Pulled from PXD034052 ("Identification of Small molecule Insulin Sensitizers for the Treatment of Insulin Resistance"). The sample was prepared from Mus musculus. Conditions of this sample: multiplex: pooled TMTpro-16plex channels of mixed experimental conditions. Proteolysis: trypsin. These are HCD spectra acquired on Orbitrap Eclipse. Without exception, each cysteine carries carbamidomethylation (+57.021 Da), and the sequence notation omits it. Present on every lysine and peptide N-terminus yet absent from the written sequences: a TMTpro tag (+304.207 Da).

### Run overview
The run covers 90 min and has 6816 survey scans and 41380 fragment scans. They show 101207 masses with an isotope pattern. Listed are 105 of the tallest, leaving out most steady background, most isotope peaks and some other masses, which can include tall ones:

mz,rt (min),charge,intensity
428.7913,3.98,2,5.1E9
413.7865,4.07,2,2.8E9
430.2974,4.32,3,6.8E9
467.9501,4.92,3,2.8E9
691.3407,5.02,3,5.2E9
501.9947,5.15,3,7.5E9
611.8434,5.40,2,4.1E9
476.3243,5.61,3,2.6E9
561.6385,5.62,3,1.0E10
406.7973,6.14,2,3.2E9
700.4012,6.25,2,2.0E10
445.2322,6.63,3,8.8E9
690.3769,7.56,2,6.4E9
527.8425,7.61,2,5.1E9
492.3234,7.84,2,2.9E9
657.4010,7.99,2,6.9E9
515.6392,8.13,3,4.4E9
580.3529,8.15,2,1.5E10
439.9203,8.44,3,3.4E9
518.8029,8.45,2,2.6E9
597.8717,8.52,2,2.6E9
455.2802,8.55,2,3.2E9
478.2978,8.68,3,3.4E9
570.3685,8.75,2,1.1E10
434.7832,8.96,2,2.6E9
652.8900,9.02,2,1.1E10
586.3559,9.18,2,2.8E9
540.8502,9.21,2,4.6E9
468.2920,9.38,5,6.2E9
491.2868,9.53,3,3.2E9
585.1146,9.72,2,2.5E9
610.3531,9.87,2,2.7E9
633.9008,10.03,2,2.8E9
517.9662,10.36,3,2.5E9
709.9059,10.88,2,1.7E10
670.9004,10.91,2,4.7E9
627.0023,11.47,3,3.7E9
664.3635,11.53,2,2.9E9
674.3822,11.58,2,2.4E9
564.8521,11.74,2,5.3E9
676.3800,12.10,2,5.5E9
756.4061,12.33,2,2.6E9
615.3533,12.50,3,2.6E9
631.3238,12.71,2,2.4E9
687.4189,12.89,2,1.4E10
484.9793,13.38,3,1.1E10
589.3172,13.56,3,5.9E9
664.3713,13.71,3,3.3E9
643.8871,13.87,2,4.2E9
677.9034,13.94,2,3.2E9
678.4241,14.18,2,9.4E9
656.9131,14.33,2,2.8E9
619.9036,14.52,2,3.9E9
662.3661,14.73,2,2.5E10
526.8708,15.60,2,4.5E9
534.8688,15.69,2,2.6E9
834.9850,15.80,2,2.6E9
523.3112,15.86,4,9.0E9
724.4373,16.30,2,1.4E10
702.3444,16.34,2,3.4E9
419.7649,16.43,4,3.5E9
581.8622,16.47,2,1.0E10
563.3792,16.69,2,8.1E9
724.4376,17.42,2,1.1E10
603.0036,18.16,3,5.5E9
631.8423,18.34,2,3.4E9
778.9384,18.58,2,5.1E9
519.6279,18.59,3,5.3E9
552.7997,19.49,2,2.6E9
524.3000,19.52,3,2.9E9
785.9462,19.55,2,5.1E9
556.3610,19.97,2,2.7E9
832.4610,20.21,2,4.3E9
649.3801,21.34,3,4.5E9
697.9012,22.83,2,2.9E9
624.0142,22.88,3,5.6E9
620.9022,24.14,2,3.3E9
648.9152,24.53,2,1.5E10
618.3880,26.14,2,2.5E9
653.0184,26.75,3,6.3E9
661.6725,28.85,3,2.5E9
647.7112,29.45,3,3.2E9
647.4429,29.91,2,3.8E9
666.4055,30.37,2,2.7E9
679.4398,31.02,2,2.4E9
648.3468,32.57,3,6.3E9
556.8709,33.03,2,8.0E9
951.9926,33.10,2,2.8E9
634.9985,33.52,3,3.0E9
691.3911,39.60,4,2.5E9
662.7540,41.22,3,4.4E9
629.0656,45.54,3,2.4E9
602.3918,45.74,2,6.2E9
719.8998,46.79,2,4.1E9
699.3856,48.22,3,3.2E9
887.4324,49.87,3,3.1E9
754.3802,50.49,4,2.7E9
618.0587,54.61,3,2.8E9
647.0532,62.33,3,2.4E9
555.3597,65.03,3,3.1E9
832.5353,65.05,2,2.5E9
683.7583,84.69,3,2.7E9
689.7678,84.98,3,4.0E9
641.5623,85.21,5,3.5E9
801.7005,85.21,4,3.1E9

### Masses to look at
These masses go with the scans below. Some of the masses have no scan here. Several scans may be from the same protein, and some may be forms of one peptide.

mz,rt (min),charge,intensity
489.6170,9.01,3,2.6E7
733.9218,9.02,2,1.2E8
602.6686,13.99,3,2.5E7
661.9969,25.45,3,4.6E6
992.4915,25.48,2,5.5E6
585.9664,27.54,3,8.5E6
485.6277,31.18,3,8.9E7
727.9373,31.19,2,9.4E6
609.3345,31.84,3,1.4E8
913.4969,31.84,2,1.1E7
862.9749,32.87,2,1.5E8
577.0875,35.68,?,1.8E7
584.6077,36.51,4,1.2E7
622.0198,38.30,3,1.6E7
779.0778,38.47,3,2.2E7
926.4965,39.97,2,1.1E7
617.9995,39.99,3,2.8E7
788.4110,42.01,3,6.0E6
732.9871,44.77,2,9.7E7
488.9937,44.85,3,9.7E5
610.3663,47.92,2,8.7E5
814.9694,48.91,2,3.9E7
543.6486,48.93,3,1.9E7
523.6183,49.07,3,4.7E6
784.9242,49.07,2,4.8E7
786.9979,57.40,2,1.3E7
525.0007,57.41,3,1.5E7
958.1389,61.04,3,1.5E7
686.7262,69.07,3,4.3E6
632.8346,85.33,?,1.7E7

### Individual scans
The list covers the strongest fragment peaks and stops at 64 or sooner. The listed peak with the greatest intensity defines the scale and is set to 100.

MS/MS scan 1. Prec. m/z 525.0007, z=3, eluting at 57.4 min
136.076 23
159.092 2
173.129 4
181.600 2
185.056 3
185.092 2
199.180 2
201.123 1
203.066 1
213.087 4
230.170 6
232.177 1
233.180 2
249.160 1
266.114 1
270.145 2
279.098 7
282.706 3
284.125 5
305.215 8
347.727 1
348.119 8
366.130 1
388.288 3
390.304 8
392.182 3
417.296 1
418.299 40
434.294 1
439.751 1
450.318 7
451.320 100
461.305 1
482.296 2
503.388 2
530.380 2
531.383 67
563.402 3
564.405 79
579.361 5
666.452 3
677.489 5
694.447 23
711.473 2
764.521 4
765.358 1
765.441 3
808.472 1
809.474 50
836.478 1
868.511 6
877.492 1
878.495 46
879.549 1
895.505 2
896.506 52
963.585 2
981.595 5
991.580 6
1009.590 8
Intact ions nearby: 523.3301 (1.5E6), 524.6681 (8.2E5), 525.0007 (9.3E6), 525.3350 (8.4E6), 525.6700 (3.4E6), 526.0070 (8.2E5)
Interpretation: ILYDSLLK (high, 99%)
Identified fragments:
451.320	y1
564.405	y2
531.383	b2
896.506	b5
809.474	b4
878.495	b5-H2O
418.299	b1
694.447	b3
136.076	imm. Y
1009.590	b6
305.215	whole tag
348.119	internal YDS-H2O
390.304	a1
279.098	internal YD
991.580	b6-H2O
868.511	a5
677.489	y3
981.595	a6
173.129	internal SL-CO
764.521	y4
392.182	internal LYD
666.452	a3
282.706	y2++
185.056	internal DS-H2O
503.388	a2
201.123	internal SL
879.549	y5
203.066	internal DS
434.294	y1-NH3
366.130	internal YDS

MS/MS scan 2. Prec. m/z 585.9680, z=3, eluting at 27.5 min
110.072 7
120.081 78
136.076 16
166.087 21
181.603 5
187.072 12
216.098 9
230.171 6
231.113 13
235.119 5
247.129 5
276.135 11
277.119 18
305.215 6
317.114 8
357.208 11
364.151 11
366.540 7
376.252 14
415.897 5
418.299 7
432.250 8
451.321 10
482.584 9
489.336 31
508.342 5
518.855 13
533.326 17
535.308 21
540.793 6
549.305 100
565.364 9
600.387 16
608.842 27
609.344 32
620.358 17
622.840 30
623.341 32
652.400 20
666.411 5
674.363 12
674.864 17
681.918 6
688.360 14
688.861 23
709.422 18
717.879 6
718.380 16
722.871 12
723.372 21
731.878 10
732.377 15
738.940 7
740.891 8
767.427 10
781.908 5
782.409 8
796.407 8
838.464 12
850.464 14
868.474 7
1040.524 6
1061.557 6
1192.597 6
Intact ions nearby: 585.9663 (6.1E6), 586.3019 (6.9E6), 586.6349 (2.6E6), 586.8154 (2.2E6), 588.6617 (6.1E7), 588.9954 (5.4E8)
Interpretation: LDSSRPHFMSQF (high, 99%)
Identified fragments:
549.305	b7++
120.081	imm. F
623.341	b8++ isotope
622.840	b8++
688.861	b9++ isotope
723.372	b10-H2O++ isotope
166.087	y1
277.119	y2-NH3
533.326	b2
620.358	b3
732.377	b10++ isotope
688.360	b9++
722.871	b10-H2O++
276.135	y2-H2O
364.151	y3-NH3
731.878	b10++
432.250	b5++
418.299	b1
110.072	imm. H
305.215	whole tag
540.793	b7-NH3++

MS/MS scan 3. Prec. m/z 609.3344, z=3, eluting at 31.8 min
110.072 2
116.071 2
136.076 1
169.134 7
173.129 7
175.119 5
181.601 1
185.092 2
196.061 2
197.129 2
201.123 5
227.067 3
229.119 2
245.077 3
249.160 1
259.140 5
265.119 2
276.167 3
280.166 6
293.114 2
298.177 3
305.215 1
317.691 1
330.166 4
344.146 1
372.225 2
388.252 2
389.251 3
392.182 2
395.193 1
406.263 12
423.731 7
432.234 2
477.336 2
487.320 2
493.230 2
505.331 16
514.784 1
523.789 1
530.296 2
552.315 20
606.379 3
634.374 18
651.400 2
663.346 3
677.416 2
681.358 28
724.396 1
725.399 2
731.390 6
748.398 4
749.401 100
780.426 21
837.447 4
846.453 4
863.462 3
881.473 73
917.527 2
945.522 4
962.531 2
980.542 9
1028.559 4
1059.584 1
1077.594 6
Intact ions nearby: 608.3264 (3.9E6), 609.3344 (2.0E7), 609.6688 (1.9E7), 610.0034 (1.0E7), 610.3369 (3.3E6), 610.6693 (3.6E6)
Interpretation: TVEDPVTVEYITR (high, 99%)
Identified fragments:
749.401	b4
881.473	y7
681.358	y5
780.426	y6
552.315	y4
634.374	b3
505.331	b2
406.263	b1
980.542	y8
169.134	internal PV-CO
173.129	internal VT-CO
1077.594	y9
731.390	b4-H2O
280.166	internal PVT-H2O
175.119	y1
201.123	internal VT
259.140	y2-NH3
945.522	b6
1028.559	b7-H2O
330.166	internal TVE
846.453	b5
276.167	y2
389.251	y3
606.379	a3
863.462	y7-H2O
298.177	internal PVT
245.077	internal ED
663.346	y5-H2O
227.067	internal ED-H2O
197.129	internal PV
229.119	internal VE
493.230	internal TVEY
487.320	b2-H2O
293.114	internal EY
962.531	y8-H2O
265.119	internal EY-CO
432.234	y7-H2O++
917.527	a6
477.336	a2
392.182	internal VEY
530.296	y9-H2O++
372.225	y3-NH3
344.146	internal VED
305.215	whole tag
136.076	imm. Y
1059.584	y9-H2O

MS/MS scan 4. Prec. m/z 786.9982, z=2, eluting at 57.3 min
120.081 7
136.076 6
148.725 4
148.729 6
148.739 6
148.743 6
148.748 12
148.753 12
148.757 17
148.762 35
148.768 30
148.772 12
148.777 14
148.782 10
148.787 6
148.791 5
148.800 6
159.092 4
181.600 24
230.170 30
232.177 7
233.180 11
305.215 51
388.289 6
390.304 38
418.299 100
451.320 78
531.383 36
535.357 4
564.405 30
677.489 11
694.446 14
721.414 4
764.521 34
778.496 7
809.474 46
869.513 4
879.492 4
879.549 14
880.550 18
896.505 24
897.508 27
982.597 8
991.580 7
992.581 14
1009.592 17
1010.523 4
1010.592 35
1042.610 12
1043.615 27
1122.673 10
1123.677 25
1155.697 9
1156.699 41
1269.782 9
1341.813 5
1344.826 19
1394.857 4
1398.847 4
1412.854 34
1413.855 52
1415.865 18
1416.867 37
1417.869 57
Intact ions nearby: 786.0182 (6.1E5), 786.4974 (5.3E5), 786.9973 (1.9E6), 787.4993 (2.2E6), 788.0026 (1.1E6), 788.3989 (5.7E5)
Same neutral mass as scan 1, at another charge and at about the same time. Shared peaks include scan 1's b4, b5, b6, y1, y2, y3, y4 and y5.
Interpretation: ILYDSLLK (high, 99%)
Identified fragments:
418.299	b1
451.320	y1
305.215	whole tag
809.474	b4
390.304	a1
531.383	b2
764.521	y4
564.405	y2
896.505	b5
1009.592	b6
694.446	b3
879.549	y5
1042.610	y6
677.489	y3
1122.673	b7
1155.697	y7
991.580	b6-H2O
136.076	imm. Y

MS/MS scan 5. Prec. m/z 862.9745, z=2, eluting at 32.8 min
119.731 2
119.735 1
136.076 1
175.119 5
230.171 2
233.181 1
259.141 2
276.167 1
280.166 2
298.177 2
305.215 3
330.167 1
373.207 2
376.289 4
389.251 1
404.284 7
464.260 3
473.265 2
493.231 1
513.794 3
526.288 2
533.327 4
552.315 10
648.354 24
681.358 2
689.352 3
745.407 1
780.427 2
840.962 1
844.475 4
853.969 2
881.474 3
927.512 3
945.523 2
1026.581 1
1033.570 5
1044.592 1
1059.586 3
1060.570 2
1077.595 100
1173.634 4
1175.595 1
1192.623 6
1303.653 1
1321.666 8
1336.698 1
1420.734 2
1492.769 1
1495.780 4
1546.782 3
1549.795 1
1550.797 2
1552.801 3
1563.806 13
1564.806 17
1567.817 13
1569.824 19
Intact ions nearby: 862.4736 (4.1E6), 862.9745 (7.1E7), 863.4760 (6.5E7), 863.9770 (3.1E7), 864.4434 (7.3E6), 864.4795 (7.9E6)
Against scan 3, this peptide measures about 101.05 Da lighter. Shared peaks include that scan's y1, y2, y3, y4, y5, y6, y7 and y9. Shifted by that mass: scan 3's b2 to 404.284 (b1 here), b3 to 533.327 (b2 here), b4 to 648.354 (b3 here), b5 to 745.407 (b4 here), b6 to 844.475 (b5 here).
Interpretation: VEDPVTVEYITR (high, 99%)
Identified fragments:
1077.595	y9
648.354	b3
552.315	y4
1321.666	y11
404.284	b1
1192.623	y10
175.119	y1
376.289	a1
844.475	b5
1173.634	b8
533.327	b2
305.215	whole tag
927.512	b6-H2O
1059.586	y9-H2O
881.474	y7
689.352	internal PVTVEY
945.523	b6
526.288	internal PVTVE
259.141	y2-NH3
1060.570	y9-NH3
780.427	y6
853.969	p-H2O++
681.358	y5
280.166	internal PVT-H2O
298.177	internal PVT
1336.698	b9
276.167	y2
330.167	internal TVE
745.407	b4
1044.592	b7
1175.595	y10-NH3
389.251	y3
493.231	internal TVEY
136.076	imm. Y
1026.581	b7-H2O
1303.653	y11-H2O

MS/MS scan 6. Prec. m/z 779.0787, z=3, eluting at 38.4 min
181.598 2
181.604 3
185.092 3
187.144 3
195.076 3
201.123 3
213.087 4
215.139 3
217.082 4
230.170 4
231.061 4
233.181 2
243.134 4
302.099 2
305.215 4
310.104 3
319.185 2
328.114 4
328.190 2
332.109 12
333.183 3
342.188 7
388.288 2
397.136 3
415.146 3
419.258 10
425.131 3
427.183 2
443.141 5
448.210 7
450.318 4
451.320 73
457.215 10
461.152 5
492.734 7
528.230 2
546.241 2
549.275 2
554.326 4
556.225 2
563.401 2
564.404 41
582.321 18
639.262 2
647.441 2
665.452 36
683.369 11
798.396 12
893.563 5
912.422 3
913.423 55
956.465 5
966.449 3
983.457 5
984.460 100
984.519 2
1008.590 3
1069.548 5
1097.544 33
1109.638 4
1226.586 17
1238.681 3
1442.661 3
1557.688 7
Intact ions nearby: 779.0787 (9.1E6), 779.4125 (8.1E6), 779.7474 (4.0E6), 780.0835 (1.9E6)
Interpretation: NYTDDAIETDDLTIK (high, 99%)
Identified fragments:
984.460	b6
451.320	y1
913.423	b5
564.404	y2
665.452	y3
1097.544	b7
582.321	b2
1226.586	b8
798.396	b4
332.109	internal TDD
683.369	b3
419.258	b1
1557.688	b11
1069.548	a7
956.465	a6
893.563	y5
461.152	internal ETDD
1109.638	y7
305.215	whole tag
217.082	internal TD
231.061	internal DD
243.134	internal IE
554.326	a2
1238.681	y8
187.144	internal LT-CO
215.139	internal LT
1442.661	b10
966.449	b6-H2O
1008.590	y6
302.099	internal DDA
647.441	y3-H2O

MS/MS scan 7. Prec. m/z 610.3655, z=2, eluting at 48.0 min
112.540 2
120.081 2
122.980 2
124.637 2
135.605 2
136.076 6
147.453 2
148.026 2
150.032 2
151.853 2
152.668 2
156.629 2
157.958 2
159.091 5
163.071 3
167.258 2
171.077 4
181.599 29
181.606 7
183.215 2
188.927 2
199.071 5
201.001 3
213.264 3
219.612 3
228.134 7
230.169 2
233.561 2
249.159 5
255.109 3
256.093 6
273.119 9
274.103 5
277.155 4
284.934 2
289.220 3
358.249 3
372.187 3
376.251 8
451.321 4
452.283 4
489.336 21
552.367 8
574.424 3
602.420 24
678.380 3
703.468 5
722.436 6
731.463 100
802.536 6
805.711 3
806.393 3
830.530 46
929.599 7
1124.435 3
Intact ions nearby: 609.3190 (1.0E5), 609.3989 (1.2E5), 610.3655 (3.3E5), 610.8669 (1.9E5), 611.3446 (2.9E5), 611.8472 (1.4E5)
Interpretation: ALLEVVQSG (high, 99%)
Identified fragments:
731.463	b4
830.530	b5
602.420	b3
489.336	b2
273.119	y3-H2O
376.251	b1
929.599	b6
228.134	internal VQ
802.536	a5
703.468	a4
274.103	y3-NH3
574.424	a3
372.187	y4-H2O
163.071	y2

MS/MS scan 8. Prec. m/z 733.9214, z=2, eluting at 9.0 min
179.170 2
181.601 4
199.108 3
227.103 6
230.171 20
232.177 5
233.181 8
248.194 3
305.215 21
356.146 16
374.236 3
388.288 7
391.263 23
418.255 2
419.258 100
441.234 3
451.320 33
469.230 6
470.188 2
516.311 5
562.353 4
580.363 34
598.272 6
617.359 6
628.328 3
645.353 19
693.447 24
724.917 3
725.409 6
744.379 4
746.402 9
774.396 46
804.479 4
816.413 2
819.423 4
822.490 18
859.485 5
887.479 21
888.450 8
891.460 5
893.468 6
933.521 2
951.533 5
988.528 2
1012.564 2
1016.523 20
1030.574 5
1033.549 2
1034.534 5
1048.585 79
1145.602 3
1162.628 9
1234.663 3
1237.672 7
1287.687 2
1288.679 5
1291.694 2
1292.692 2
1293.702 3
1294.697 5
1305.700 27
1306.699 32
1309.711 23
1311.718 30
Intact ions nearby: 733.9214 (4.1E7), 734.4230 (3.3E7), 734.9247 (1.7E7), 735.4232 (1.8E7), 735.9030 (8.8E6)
Interpretation: NPEEIEK (high, 99%)
Identified fragments:
419.258	b1
1048.585	y6
774.396	b4
580.363	y2
451.320	y1
693.447	y3
391.263	a1
887.479	b5
305.215	whole tag
1016.523	b6
645.353	b3
822.490	y4
356.146	internal PEE
746.402	a4
469.230	internal PEEI
617.359	a3
227.103	internal PE
725.409	p-NH3++
598.272	internal PEEIE
951.533	y5
1030.574	y6-H2O
859.485	a5
516.311	b2
562.353	y2-H2O
804.479	y4-H2O
199.108	internal PE-CO
724.917	p-H2O++
628.328	b3-NH3
933.521	y5-H2O
988.528	a6

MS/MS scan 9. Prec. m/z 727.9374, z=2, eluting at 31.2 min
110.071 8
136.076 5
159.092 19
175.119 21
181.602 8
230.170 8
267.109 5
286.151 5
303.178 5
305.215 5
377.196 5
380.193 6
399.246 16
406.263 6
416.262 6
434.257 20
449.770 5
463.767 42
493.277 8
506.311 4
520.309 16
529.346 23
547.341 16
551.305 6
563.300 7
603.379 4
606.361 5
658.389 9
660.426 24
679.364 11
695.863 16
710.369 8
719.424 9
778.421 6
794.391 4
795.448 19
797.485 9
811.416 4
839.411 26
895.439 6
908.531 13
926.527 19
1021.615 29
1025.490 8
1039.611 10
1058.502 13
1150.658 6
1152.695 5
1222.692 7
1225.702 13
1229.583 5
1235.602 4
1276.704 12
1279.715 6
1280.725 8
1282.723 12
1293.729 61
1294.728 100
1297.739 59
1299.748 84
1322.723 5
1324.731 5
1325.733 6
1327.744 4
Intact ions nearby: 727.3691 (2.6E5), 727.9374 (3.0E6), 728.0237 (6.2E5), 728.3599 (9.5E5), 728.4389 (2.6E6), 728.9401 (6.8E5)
Interpretation: ELLHEIIQR (high, 99%)
Identified fragments:
463.767	b5++
1021.615	y8
660.426	b3
529.346	y4
175.119	y1
434.257	b1
926.527	b5
795.448	y6
520.309	b6++
547.341	b2
399.246	b4++
908.531	y7
1039.611	b6
797.485	b4
719.424	p-NH3++
658.389	y5
110.071	imm. H
493.277	internal LLHE
416.262	y3
380.193	internal LHE
406.263	a1
778.421	y6-NH3
305.215	whole tag
1152.695	b7
286.151	y2-NH3
303.178	y2

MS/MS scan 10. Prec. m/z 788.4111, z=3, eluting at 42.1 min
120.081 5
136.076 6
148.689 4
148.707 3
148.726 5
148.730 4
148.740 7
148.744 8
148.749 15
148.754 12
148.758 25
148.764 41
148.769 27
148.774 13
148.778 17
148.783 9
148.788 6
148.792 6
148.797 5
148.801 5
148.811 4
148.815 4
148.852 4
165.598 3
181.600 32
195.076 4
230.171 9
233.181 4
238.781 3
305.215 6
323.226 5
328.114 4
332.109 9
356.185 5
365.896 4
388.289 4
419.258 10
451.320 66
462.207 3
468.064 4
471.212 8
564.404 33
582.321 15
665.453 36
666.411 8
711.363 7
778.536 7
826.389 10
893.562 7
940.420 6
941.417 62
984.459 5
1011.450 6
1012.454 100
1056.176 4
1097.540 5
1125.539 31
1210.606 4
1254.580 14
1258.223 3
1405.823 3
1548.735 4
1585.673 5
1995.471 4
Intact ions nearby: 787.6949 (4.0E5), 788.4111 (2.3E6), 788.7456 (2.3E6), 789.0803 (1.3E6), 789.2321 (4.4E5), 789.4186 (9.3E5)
Against scan 6, this peptide measures about 28.00 Da heavier. The peaks in common include that scan's b1, b2, y1, y2, y3 and y5. Moved by the same mass: scan 6's b3 to 711.363, b4 to 826.389, b5 to 941.417, b6 to 1012.454, b7 to 1125.539.
Interpretation: NYT[Formyl]DDAIETDDLTIK (fairly high, 90%)
Identified fragments:
1012.454	b6
451.320	y1
941.417	b5
665.453	y3
564.404	y2
1125.539	b7
582.321	b2
1254.580	b8
419.258	b1
826.389	b4
332.109	internal TDD
893.562	y5
711.363	b3
778.536	y4
305.215	whole tag
136.076	imm. Y
1097.540	a7
1585.673	b11
984.459	a6

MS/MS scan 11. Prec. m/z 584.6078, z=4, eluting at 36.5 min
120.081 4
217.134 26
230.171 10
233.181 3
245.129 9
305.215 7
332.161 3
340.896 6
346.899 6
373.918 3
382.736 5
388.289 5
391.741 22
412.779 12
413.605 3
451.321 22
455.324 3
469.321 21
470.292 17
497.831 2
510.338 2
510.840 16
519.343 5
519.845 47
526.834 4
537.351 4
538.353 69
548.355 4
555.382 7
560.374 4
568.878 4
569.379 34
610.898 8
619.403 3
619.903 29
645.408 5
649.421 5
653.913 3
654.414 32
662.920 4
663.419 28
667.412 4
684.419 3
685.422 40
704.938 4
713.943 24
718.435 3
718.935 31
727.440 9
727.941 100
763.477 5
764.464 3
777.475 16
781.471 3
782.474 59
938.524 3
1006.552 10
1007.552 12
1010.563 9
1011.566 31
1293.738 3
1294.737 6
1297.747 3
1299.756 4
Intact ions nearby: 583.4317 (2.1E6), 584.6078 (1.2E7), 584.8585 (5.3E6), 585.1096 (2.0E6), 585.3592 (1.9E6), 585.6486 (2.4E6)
Interpretation: SKITVTSEVPFSK (high, 99%)
Identified fragments:
727.941	b8++
538.353	y2
782.474	y4
519.845	b4++
685.422	y3
569.379	b5++
654.414	b7-H2O++
718.935	b8-H2O++
619.903	b6++
663.419	b7++
217.134	internal PF-CO
451.321	y1
391.741	y4++
469.321	b3++
510.840	b4-H2O++
777.475	b9++
412.779	b2++
245.129	internal PF
610.898	b6-H2O++
305.215	whole tag
382.736	y4-H2O++
560.374	b5-H2O++
120.081	imm. F
667.412	y3-H2O
332.161	internal PFS
764.464	y4-H2O

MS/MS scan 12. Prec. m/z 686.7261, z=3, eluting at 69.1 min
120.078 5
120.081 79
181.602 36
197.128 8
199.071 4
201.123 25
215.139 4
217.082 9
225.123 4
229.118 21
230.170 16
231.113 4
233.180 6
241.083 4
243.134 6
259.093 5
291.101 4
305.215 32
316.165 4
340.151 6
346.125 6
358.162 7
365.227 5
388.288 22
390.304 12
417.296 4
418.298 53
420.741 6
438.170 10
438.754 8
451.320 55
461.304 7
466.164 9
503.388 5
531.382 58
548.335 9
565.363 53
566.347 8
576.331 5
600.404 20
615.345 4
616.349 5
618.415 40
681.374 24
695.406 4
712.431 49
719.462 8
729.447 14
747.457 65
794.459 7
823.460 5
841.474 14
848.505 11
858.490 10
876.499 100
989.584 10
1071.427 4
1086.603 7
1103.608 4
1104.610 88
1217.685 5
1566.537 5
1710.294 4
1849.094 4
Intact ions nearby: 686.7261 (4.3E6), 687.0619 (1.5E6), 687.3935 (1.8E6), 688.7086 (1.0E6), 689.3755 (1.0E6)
Interpretation: LLSEELDLEFNK (high, 99%)
Identified fragments:
876.499	b5
1104.610	b7
120.081	imm. F
747.457	b4
531.382	b2
451.320	y1
565.363	y2
418.298	b1
712.431	y3
618.415	b3
305.215	whole tag
201.123	internal LS
229.118	internal LD
600.404	b3-H2O
841.474	y4
729.447	b4-H2O
390.304	a1
848.505	a5
858.490	b5-H2O
989.584	b6
548.335	y2-NH3
217.082	internal SE
719.462	a4
1086.603	b7-H2O
358.162	internal ELD
243.134	internal EL
340.151	internal ELD-H2O
346.125	internal SEE
259.093	internal EE
823.460	y4-H2O
503.388	a2
1217.685	b8
215.139	internal EL-CO
199.071	internal SE-H2O
225.123	internal EL-H2O
695.406	y3-NH3
241.083	internal EE-H2O

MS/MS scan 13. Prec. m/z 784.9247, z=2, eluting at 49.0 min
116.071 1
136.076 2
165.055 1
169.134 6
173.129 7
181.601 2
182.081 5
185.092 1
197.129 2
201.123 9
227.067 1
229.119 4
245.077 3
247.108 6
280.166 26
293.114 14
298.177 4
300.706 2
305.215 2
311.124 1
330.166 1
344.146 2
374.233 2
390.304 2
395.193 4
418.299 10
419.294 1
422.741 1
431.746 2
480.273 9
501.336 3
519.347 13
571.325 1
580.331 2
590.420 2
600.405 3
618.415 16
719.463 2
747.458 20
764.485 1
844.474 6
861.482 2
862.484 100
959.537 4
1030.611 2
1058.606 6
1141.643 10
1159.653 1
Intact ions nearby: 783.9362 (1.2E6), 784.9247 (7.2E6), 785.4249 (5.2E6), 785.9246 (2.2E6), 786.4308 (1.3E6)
Interpretation: LTVEDPVTVEY (high, 99%)
Identified fragments:
862.484	b5
280.166	internal PVT-H2O
747.458	b4
618.415	b3
293.114	y2-H2O
519.347	b2
1141.643	b8-H2O
418.299	b1
201.123	internal TV
173.129	internal TV-CO
844.474	b5-H2O
1058.606	b7
169.134	internal PV-CO
182.081	y1
298.177	internal PVT
229.119	internal VE
959.537	b6
600.405	b3-H2O
501.336	b2-H2O
245.077	internal ED
1030.611	a7
197.129	internal PV
590.420	a3
719.463	a4
305.215	whole tag
390.304	a1
136.076	imm. Y
344.146	internal VED
330.166	internal TVE
311.124	y2
227.067	internal ED-H2O
1159.653	b8

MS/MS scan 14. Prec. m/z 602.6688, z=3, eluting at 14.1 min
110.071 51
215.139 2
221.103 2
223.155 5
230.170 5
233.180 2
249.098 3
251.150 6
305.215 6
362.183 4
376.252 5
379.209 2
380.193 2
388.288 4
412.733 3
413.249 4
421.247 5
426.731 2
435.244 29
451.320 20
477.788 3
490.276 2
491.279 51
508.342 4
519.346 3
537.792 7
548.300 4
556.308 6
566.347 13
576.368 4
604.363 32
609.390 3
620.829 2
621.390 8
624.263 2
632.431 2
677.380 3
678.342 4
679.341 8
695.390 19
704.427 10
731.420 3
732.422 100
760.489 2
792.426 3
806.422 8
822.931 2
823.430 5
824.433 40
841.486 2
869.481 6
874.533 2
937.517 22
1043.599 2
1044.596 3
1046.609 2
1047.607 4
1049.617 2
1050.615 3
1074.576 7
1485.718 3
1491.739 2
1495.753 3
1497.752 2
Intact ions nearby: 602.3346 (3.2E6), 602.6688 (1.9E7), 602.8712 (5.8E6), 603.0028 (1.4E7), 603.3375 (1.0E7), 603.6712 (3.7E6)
Interpretation: ADIQHLEEDK (high, 99%)
Identified fragments:
732.422	b4
110.071	imm. H
491.279	b2
824.433	y4
604.363	b3
435.244	b5++
937.517	y5
451.320	y1
695.390	y3
566.347	y2
704.427	a4
806.422	y4-H2O
1074.576	y6
537.792	y6++
869.481	b5
556.308	b7++
251.150	internal HL
305.215	whole tag
223.155	internal HL-CO
376.252	b1
678.342	b9++
362.183	internal HLE-H2O
576.368	a3
677.380	y3-H2O
379.209	internal IQH
841.486	a5
426.731	b5-NH3++
620.829	b8++
380.193	internal HLE

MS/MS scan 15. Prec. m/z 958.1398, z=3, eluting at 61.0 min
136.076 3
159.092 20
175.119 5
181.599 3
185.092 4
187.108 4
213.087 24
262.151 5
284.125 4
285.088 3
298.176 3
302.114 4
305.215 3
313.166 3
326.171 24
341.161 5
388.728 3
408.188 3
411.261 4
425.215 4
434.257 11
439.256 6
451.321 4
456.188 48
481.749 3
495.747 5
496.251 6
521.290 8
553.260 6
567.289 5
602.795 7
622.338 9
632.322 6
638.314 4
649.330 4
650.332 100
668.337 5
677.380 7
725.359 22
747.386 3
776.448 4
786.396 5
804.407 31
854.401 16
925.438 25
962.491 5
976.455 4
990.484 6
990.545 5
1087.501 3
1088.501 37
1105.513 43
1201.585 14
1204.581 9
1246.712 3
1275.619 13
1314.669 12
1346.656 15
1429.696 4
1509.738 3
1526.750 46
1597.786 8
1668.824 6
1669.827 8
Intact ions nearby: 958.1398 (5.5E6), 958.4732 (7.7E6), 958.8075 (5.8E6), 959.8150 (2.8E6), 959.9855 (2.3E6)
Interpretation: ESEPGWDVAAPDLLYAEGTAAYSR (high, 99%)
Identified fragments:
650.332	b3
456.188	internal PGWD
1526.750	y14
1105.513	b7
1088.501	y10
804.407	b5
925.438	y9
326.171	internal PDL
213.087	internal PD
725.359	y7
159.092	imm. W
854.401	y8
1346.656	b10
1201.585	y11
1275.619	b9
1314.669	y12
434.257	b1
622.338	a3
1204.581	b8
1669.827	y16 isotope
521.290	b2
1597.786	y15
990.484	b6
632.322	b3-H2O
496.251	y4
439.256	internal PDLL
1668.824	y16
341.161	internal PGW
175.119	y1
567.289	y5
262.151	y2
786.396	b5-H2O
962.491	a6
668.337	y6
284.125	internal EPG
425.215	y3
649.330	y12-NH3++
185.092	internal PD-CO
302.114	internal WD
1429.696	y13
1087.501	b7-H2O
136.076	imm. Y
408.188	y3-NH3
305.215	whole tag
747.386	b4

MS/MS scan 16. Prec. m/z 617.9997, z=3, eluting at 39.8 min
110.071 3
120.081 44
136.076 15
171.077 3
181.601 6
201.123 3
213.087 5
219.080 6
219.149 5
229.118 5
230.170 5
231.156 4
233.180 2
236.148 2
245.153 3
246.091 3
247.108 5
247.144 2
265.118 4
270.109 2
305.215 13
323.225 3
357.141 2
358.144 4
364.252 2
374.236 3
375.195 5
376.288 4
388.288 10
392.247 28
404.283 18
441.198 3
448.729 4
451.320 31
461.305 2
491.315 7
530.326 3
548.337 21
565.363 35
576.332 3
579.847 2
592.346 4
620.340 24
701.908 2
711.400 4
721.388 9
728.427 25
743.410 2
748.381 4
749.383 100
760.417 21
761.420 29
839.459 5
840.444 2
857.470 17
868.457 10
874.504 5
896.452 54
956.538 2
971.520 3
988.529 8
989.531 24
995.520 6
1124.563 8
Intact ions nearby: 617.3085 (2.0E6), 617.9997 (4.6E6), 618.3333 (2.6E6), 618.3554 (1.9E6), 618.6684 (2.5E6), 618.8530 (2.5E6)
Interpretation: SPMEFVEYNK (high, 99%)
Identified fragments:
749.383	b4
896.452	b5
120.081	imm. F
565.363	y2
451.320	y1
392.247	b1
728.427	y3
620.340	b3
548.337	y2-NH3
857.470	y4
136.076	imm. Y
305.215	whole tag
868.457	a5
721.388	a4
1124.563	b7
995.520	b6
219.149	internal FV-CO
229.118	internal VE
839.459	y4-H2O
358.144	internal PME
592.346	a3
711.400	y3-NH3
201.123	internal VE-CO
461.305	a2
956.538	y5
247.144	internal FV
364.252	a1
840.444	y4-NH3

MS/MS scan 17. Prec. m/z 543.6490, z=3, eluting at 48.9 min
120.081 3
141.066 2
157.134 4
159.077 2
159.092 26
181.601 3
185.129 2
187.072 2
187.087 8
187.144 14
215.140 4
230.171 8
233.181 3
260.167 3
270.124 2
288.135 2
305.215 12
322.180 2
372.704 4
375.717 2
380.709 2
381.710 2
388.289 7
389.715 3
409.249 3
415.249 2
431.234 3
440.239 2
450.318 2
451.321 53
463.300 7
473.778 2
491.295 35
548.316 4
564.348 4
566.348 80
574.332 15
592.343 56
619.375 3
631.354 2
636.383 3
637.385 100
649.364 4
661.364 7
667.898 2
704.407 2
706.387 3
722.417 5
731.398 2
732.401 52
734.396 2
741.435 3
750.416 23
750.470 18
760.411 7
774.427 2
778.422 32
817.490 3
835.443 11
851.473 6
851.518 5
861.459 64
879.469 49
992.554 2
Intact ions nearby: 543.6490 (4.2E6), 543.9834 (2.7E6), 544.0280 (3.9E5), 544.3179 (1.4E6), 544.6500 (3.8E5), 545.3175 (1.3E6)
Interpretation: WTWTIADK (high, 99%)
Identified fragments:
637.385	y3
566.348	y2
861.459	b4-H2O
592.343	b2
451.321	y1
879.469	b4
491.295	b1
778.422	b3
159.092	imm. W
750.470	y4
574.332	b2-H2O
187.144	internal TI-CO
305.215	whole tag
463.300	a1
760.411	b3-H2O
851.473	a4
851.518	y5
157.134	internal IA-CO
564.348	a2
215.140	internal TI
619.375	y3-H2O
185.129	internal IA
159.077	internal AD-CO
992.554	b5
288.135	internal TW
270.124	internal TW-H2O
187.072	internal AD

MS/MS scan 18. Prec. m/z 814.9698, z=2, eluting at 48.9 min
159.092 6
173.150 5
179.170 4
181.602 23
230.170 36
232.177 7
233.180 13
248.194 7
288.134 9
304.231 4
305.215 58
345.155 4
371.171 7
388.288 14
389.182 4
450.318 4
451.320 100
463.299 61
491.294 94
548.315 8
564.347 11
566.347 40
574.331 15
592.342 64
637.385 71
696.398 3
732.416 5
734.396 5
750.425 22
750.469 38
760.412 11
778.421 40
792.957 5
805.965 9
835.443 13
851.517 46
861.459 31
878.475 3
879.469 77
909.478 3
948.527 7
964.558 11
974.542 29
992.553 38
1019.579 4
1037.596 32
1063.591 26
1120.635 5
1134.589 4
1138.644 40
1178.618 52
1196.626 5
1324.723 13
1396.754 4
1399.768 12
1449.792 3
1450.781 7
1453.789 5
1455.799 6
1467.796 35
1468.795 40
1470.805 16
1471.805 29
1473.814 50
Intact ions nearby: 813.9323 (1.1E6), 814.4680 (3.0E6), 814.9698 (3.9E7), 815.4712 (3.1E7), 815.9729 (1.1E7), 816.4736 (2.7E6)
Same neutral mass as scan 17, in a different charge state and at about the same time. Recurring here: that scan's b3, b4, b5, y1, y2, y3, y4 and y5.
Interpretation: WTWTIADK (high, 99%)
Identified fragments:
451.320	y1
491.294	b1
879.469	b4
637.385	y3
592.342	b2
463.299	a1
305.215	whole tag
1178.618	b7
851.517	y5
1138.644	y7
778.421	b3
566.347	y2
992.553	b5
750.469	y4
1037.596	y6
861.459	b4-H2O
974.542	b5-H2O
1063.591	b6
750.425	a3
574.331	b2-H2O
964.558	a5
760.412	b3-H2O
564.347	a2
805.965	p-H2O++
288.134	internal TW
371.171	internal TWT-H2O
159.092	imm. W
1120.635	y7-H2O
389.182	internal TWT
1019.579	y6-H2O

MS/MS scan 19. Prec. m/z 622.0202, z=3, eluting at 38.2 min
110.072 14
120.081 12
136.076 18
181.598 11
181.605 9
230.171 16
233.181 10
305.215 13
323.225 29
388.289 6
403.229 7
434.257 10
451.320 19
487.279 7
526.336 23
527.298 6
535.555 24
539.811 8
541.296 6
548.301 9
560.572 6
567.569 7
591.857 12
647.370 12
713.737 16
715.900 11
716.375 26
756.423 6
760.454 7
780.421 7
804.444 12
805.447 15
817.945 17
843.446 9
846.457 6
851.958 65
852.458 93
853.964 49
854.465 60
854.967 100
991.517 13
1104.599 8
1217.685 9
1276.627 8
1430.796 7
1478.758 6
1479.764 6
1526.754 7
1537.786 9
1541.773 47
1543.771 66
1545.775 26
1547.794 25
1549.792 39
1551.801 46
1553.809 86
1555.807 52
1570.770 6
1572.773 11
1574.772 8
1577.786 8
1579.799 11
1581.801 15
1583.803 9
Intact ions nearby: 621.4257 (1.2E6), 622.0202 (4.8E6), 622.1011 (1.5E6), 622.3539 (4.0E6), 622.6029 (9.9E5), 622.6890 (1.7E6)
Interpretation: unidentified

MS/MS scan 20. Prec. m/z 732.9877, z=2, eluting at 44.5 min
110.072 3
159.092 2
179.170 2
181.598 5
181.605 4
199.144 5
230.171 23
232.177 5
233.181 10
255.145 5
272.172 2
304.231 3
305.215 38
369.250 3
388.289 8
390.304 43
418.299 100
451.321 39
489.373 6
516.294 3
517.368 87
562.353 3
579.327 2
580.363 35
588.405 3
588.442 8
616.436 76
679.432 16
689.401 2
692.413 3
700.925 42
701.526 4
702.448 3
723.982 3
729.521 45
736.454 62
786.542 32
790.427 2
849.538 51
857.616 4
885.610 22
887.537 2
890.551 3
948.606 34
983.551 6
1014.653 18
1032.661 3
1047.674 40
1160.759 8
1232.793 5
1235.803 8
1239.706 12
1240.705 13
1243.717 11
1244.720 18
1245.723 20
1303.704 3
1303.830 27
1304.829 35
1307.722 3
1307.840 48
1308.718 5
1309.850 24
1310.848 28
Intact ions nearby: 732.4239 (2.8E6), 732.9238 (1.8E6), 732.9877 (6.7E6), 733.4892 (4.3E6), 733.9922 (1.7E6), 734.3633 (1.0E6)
Interpretation: IVVLGVEK (high, 99%)
Identified fragments:
418.299	b1
517.368	b2
616.436	b3
736.454	y4
849.538	y5
729.521	b4
390.304	a1
1047.674	y7
451.321	y1
305.215	whole tag
580.363	y2
948.606	y6
786.542	b5
885.610	b6
1014.653	b7
679.432	y3
588.442	a3
489.373	a2
199.144	internal VV
857.616	a6
701.526	a4
369.250	internal VVLG
562.353	y2-H2O
723.982	p-H2O++

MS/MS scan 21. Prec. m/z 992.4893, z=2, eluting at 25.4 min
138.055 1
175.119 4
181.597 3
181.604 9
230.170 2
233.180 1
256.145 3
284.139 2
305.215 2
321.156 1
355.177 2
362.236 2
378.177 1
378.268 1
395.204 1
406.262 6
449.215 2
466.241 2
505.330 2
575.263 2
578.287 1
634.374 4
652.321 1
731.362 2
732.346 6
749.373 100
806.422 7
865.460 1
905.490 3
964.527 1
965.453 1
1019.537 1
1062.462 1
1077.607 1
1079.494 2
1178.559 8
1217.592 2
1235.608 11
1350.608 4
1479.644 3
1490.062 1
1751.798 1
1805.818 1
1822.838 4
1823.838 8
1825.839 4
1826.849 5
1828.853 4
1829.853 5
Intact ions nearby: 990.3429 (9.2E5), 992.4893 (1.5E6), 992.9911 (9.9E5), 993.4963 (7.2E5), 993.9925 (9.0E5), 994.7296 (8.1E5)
Interpretation: TVEGDVNTDPWAGYR (high, 99%)
Identified fragments:
749.373	y6
1235.608	b9
1178.559	y10
806.422	b5
406.262	b1
732.346	y6-NH3
175.119	y1
1350.608	y12
634.374	b3
256.145	internal PW-CO
905.490	b6
1479.644	y13
449.215	y4-NH3
284.139	internal PW
466.241	y4
355.177	internal PWA
305.215	whole tag
505.330	b2
1217.592	b9-H2O
1079.494	y9
575.263	internal PWAGY
1019.537	b7
378.177	y3-NH3
965.453	y8
395.204	y3
321.156	y2-NH3
1062.462	y9-NH3
652.321	y5
378.268	a1

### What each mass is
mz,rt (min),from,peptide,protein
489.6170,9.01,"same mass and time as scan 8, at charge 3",NPEEIEK,Psma7
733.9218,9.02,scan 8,NPEEIEK,Psma7
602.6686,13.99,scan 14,ADIQHLEEDK,Cep55
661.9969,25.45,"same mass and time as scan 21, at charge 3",TVEGDVNTDPWAGYR,Metap1
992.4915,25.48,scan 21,TVEGDVNTDPWAGYR,Metap1
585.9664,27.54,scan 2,LDSSRPHFMSQF,Metap1
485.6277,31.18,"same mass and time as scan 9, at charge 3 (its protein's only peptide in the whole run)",ELLHEIIQR,Tnfaip8 (rests on one peptide)
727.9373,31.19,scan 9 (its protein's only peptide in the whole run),ELLHEIIQR,Tnfaip8 (rests on one peptide)
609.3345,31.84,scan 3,TVEDPVTVEYITR,Psma7 (or a close relative)
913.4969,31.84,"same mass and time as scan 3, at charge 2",TVEDPVTVEYITR,Psma7 (or a close relative)
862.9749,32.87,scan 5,VEDPVTVEYITR,Psma7 (or a close relative)
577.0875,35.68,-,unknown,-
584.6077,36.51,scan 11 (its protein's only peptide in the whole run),SKITVTSEVPFSK,Rpl22 (rests on one peptide)
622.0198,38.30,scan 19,unknown,-
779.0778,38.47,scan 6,NYTDDAIETDDLTIK,Psma7
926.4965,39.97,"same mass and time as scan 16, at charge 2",SPMEFVEYNK,Plcb3
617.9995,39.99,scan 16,SPMEFVEYNK,Plcb3
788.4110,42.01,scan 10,NYT[Formyl]DDAIETDDLTIK,Psma7
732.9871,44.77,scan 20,IVVLGVEK,Psma7 (or a close relative)
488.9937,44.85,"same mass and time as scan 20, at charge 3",IVVLGVEK,Psma7 (or a close relative)
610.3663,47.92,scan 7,ALLEVVQSG,Psma7 (or a close relative)
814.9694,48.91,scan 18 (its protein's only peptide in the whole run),WTWTIADK,Elovl4 (rests on one peptide)
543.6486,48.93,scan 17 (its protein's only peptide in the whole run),WTWTIADK,Elovl4 (rests on one peptide)
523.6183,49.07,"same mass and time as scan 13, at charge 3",LTVEDPVTVEY,Psma7 (or a close relative)
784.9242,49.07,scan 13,LTVEDPVTVEY,Psma7 (or a close relative)
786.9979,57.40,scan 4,ILYDSLLK,Cep55
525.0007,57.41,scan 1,ILYDSLLK,Cep55
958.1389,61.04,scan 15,ESEPGWDVAAPDLLYAEGTAAYSR,P3h1
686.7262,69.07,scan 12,LLSEELDLEFNK,P3h1
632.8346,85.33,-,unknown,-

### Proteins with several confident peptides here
- Scans 1, 4 and 14: 2 peptides of Centrosomal protein of 55 kDa (Cep55, Q8BT07). These scans cover residues 288-297 and 333-340 of its 462 residues.
- Scans 2 and 21: 2 peptides of Methionine aminopeptidase 1 (Metap1, Q8BP48). These scans cover residues 68-82 and 375-386 of its 386 residues.
- Scans 3, 5, 6, 7, 8, 10, 13 and 20: 7 peptides of Proteasome subunit alpha type-7 (Psma7, Q9Z2U0). These scans cover residues 40-47, 96-109, 175-189, 194-202 and 221-227 of its 248 residues. 5 of the peptides could also come from a close relative.
- Scans 12 and 15: 2 peptides of Prolyl 3-hydroxylase 1 (P3h1, Q3V1T4). These scans cover residues 26-49 and 134-145 of its 739 residues.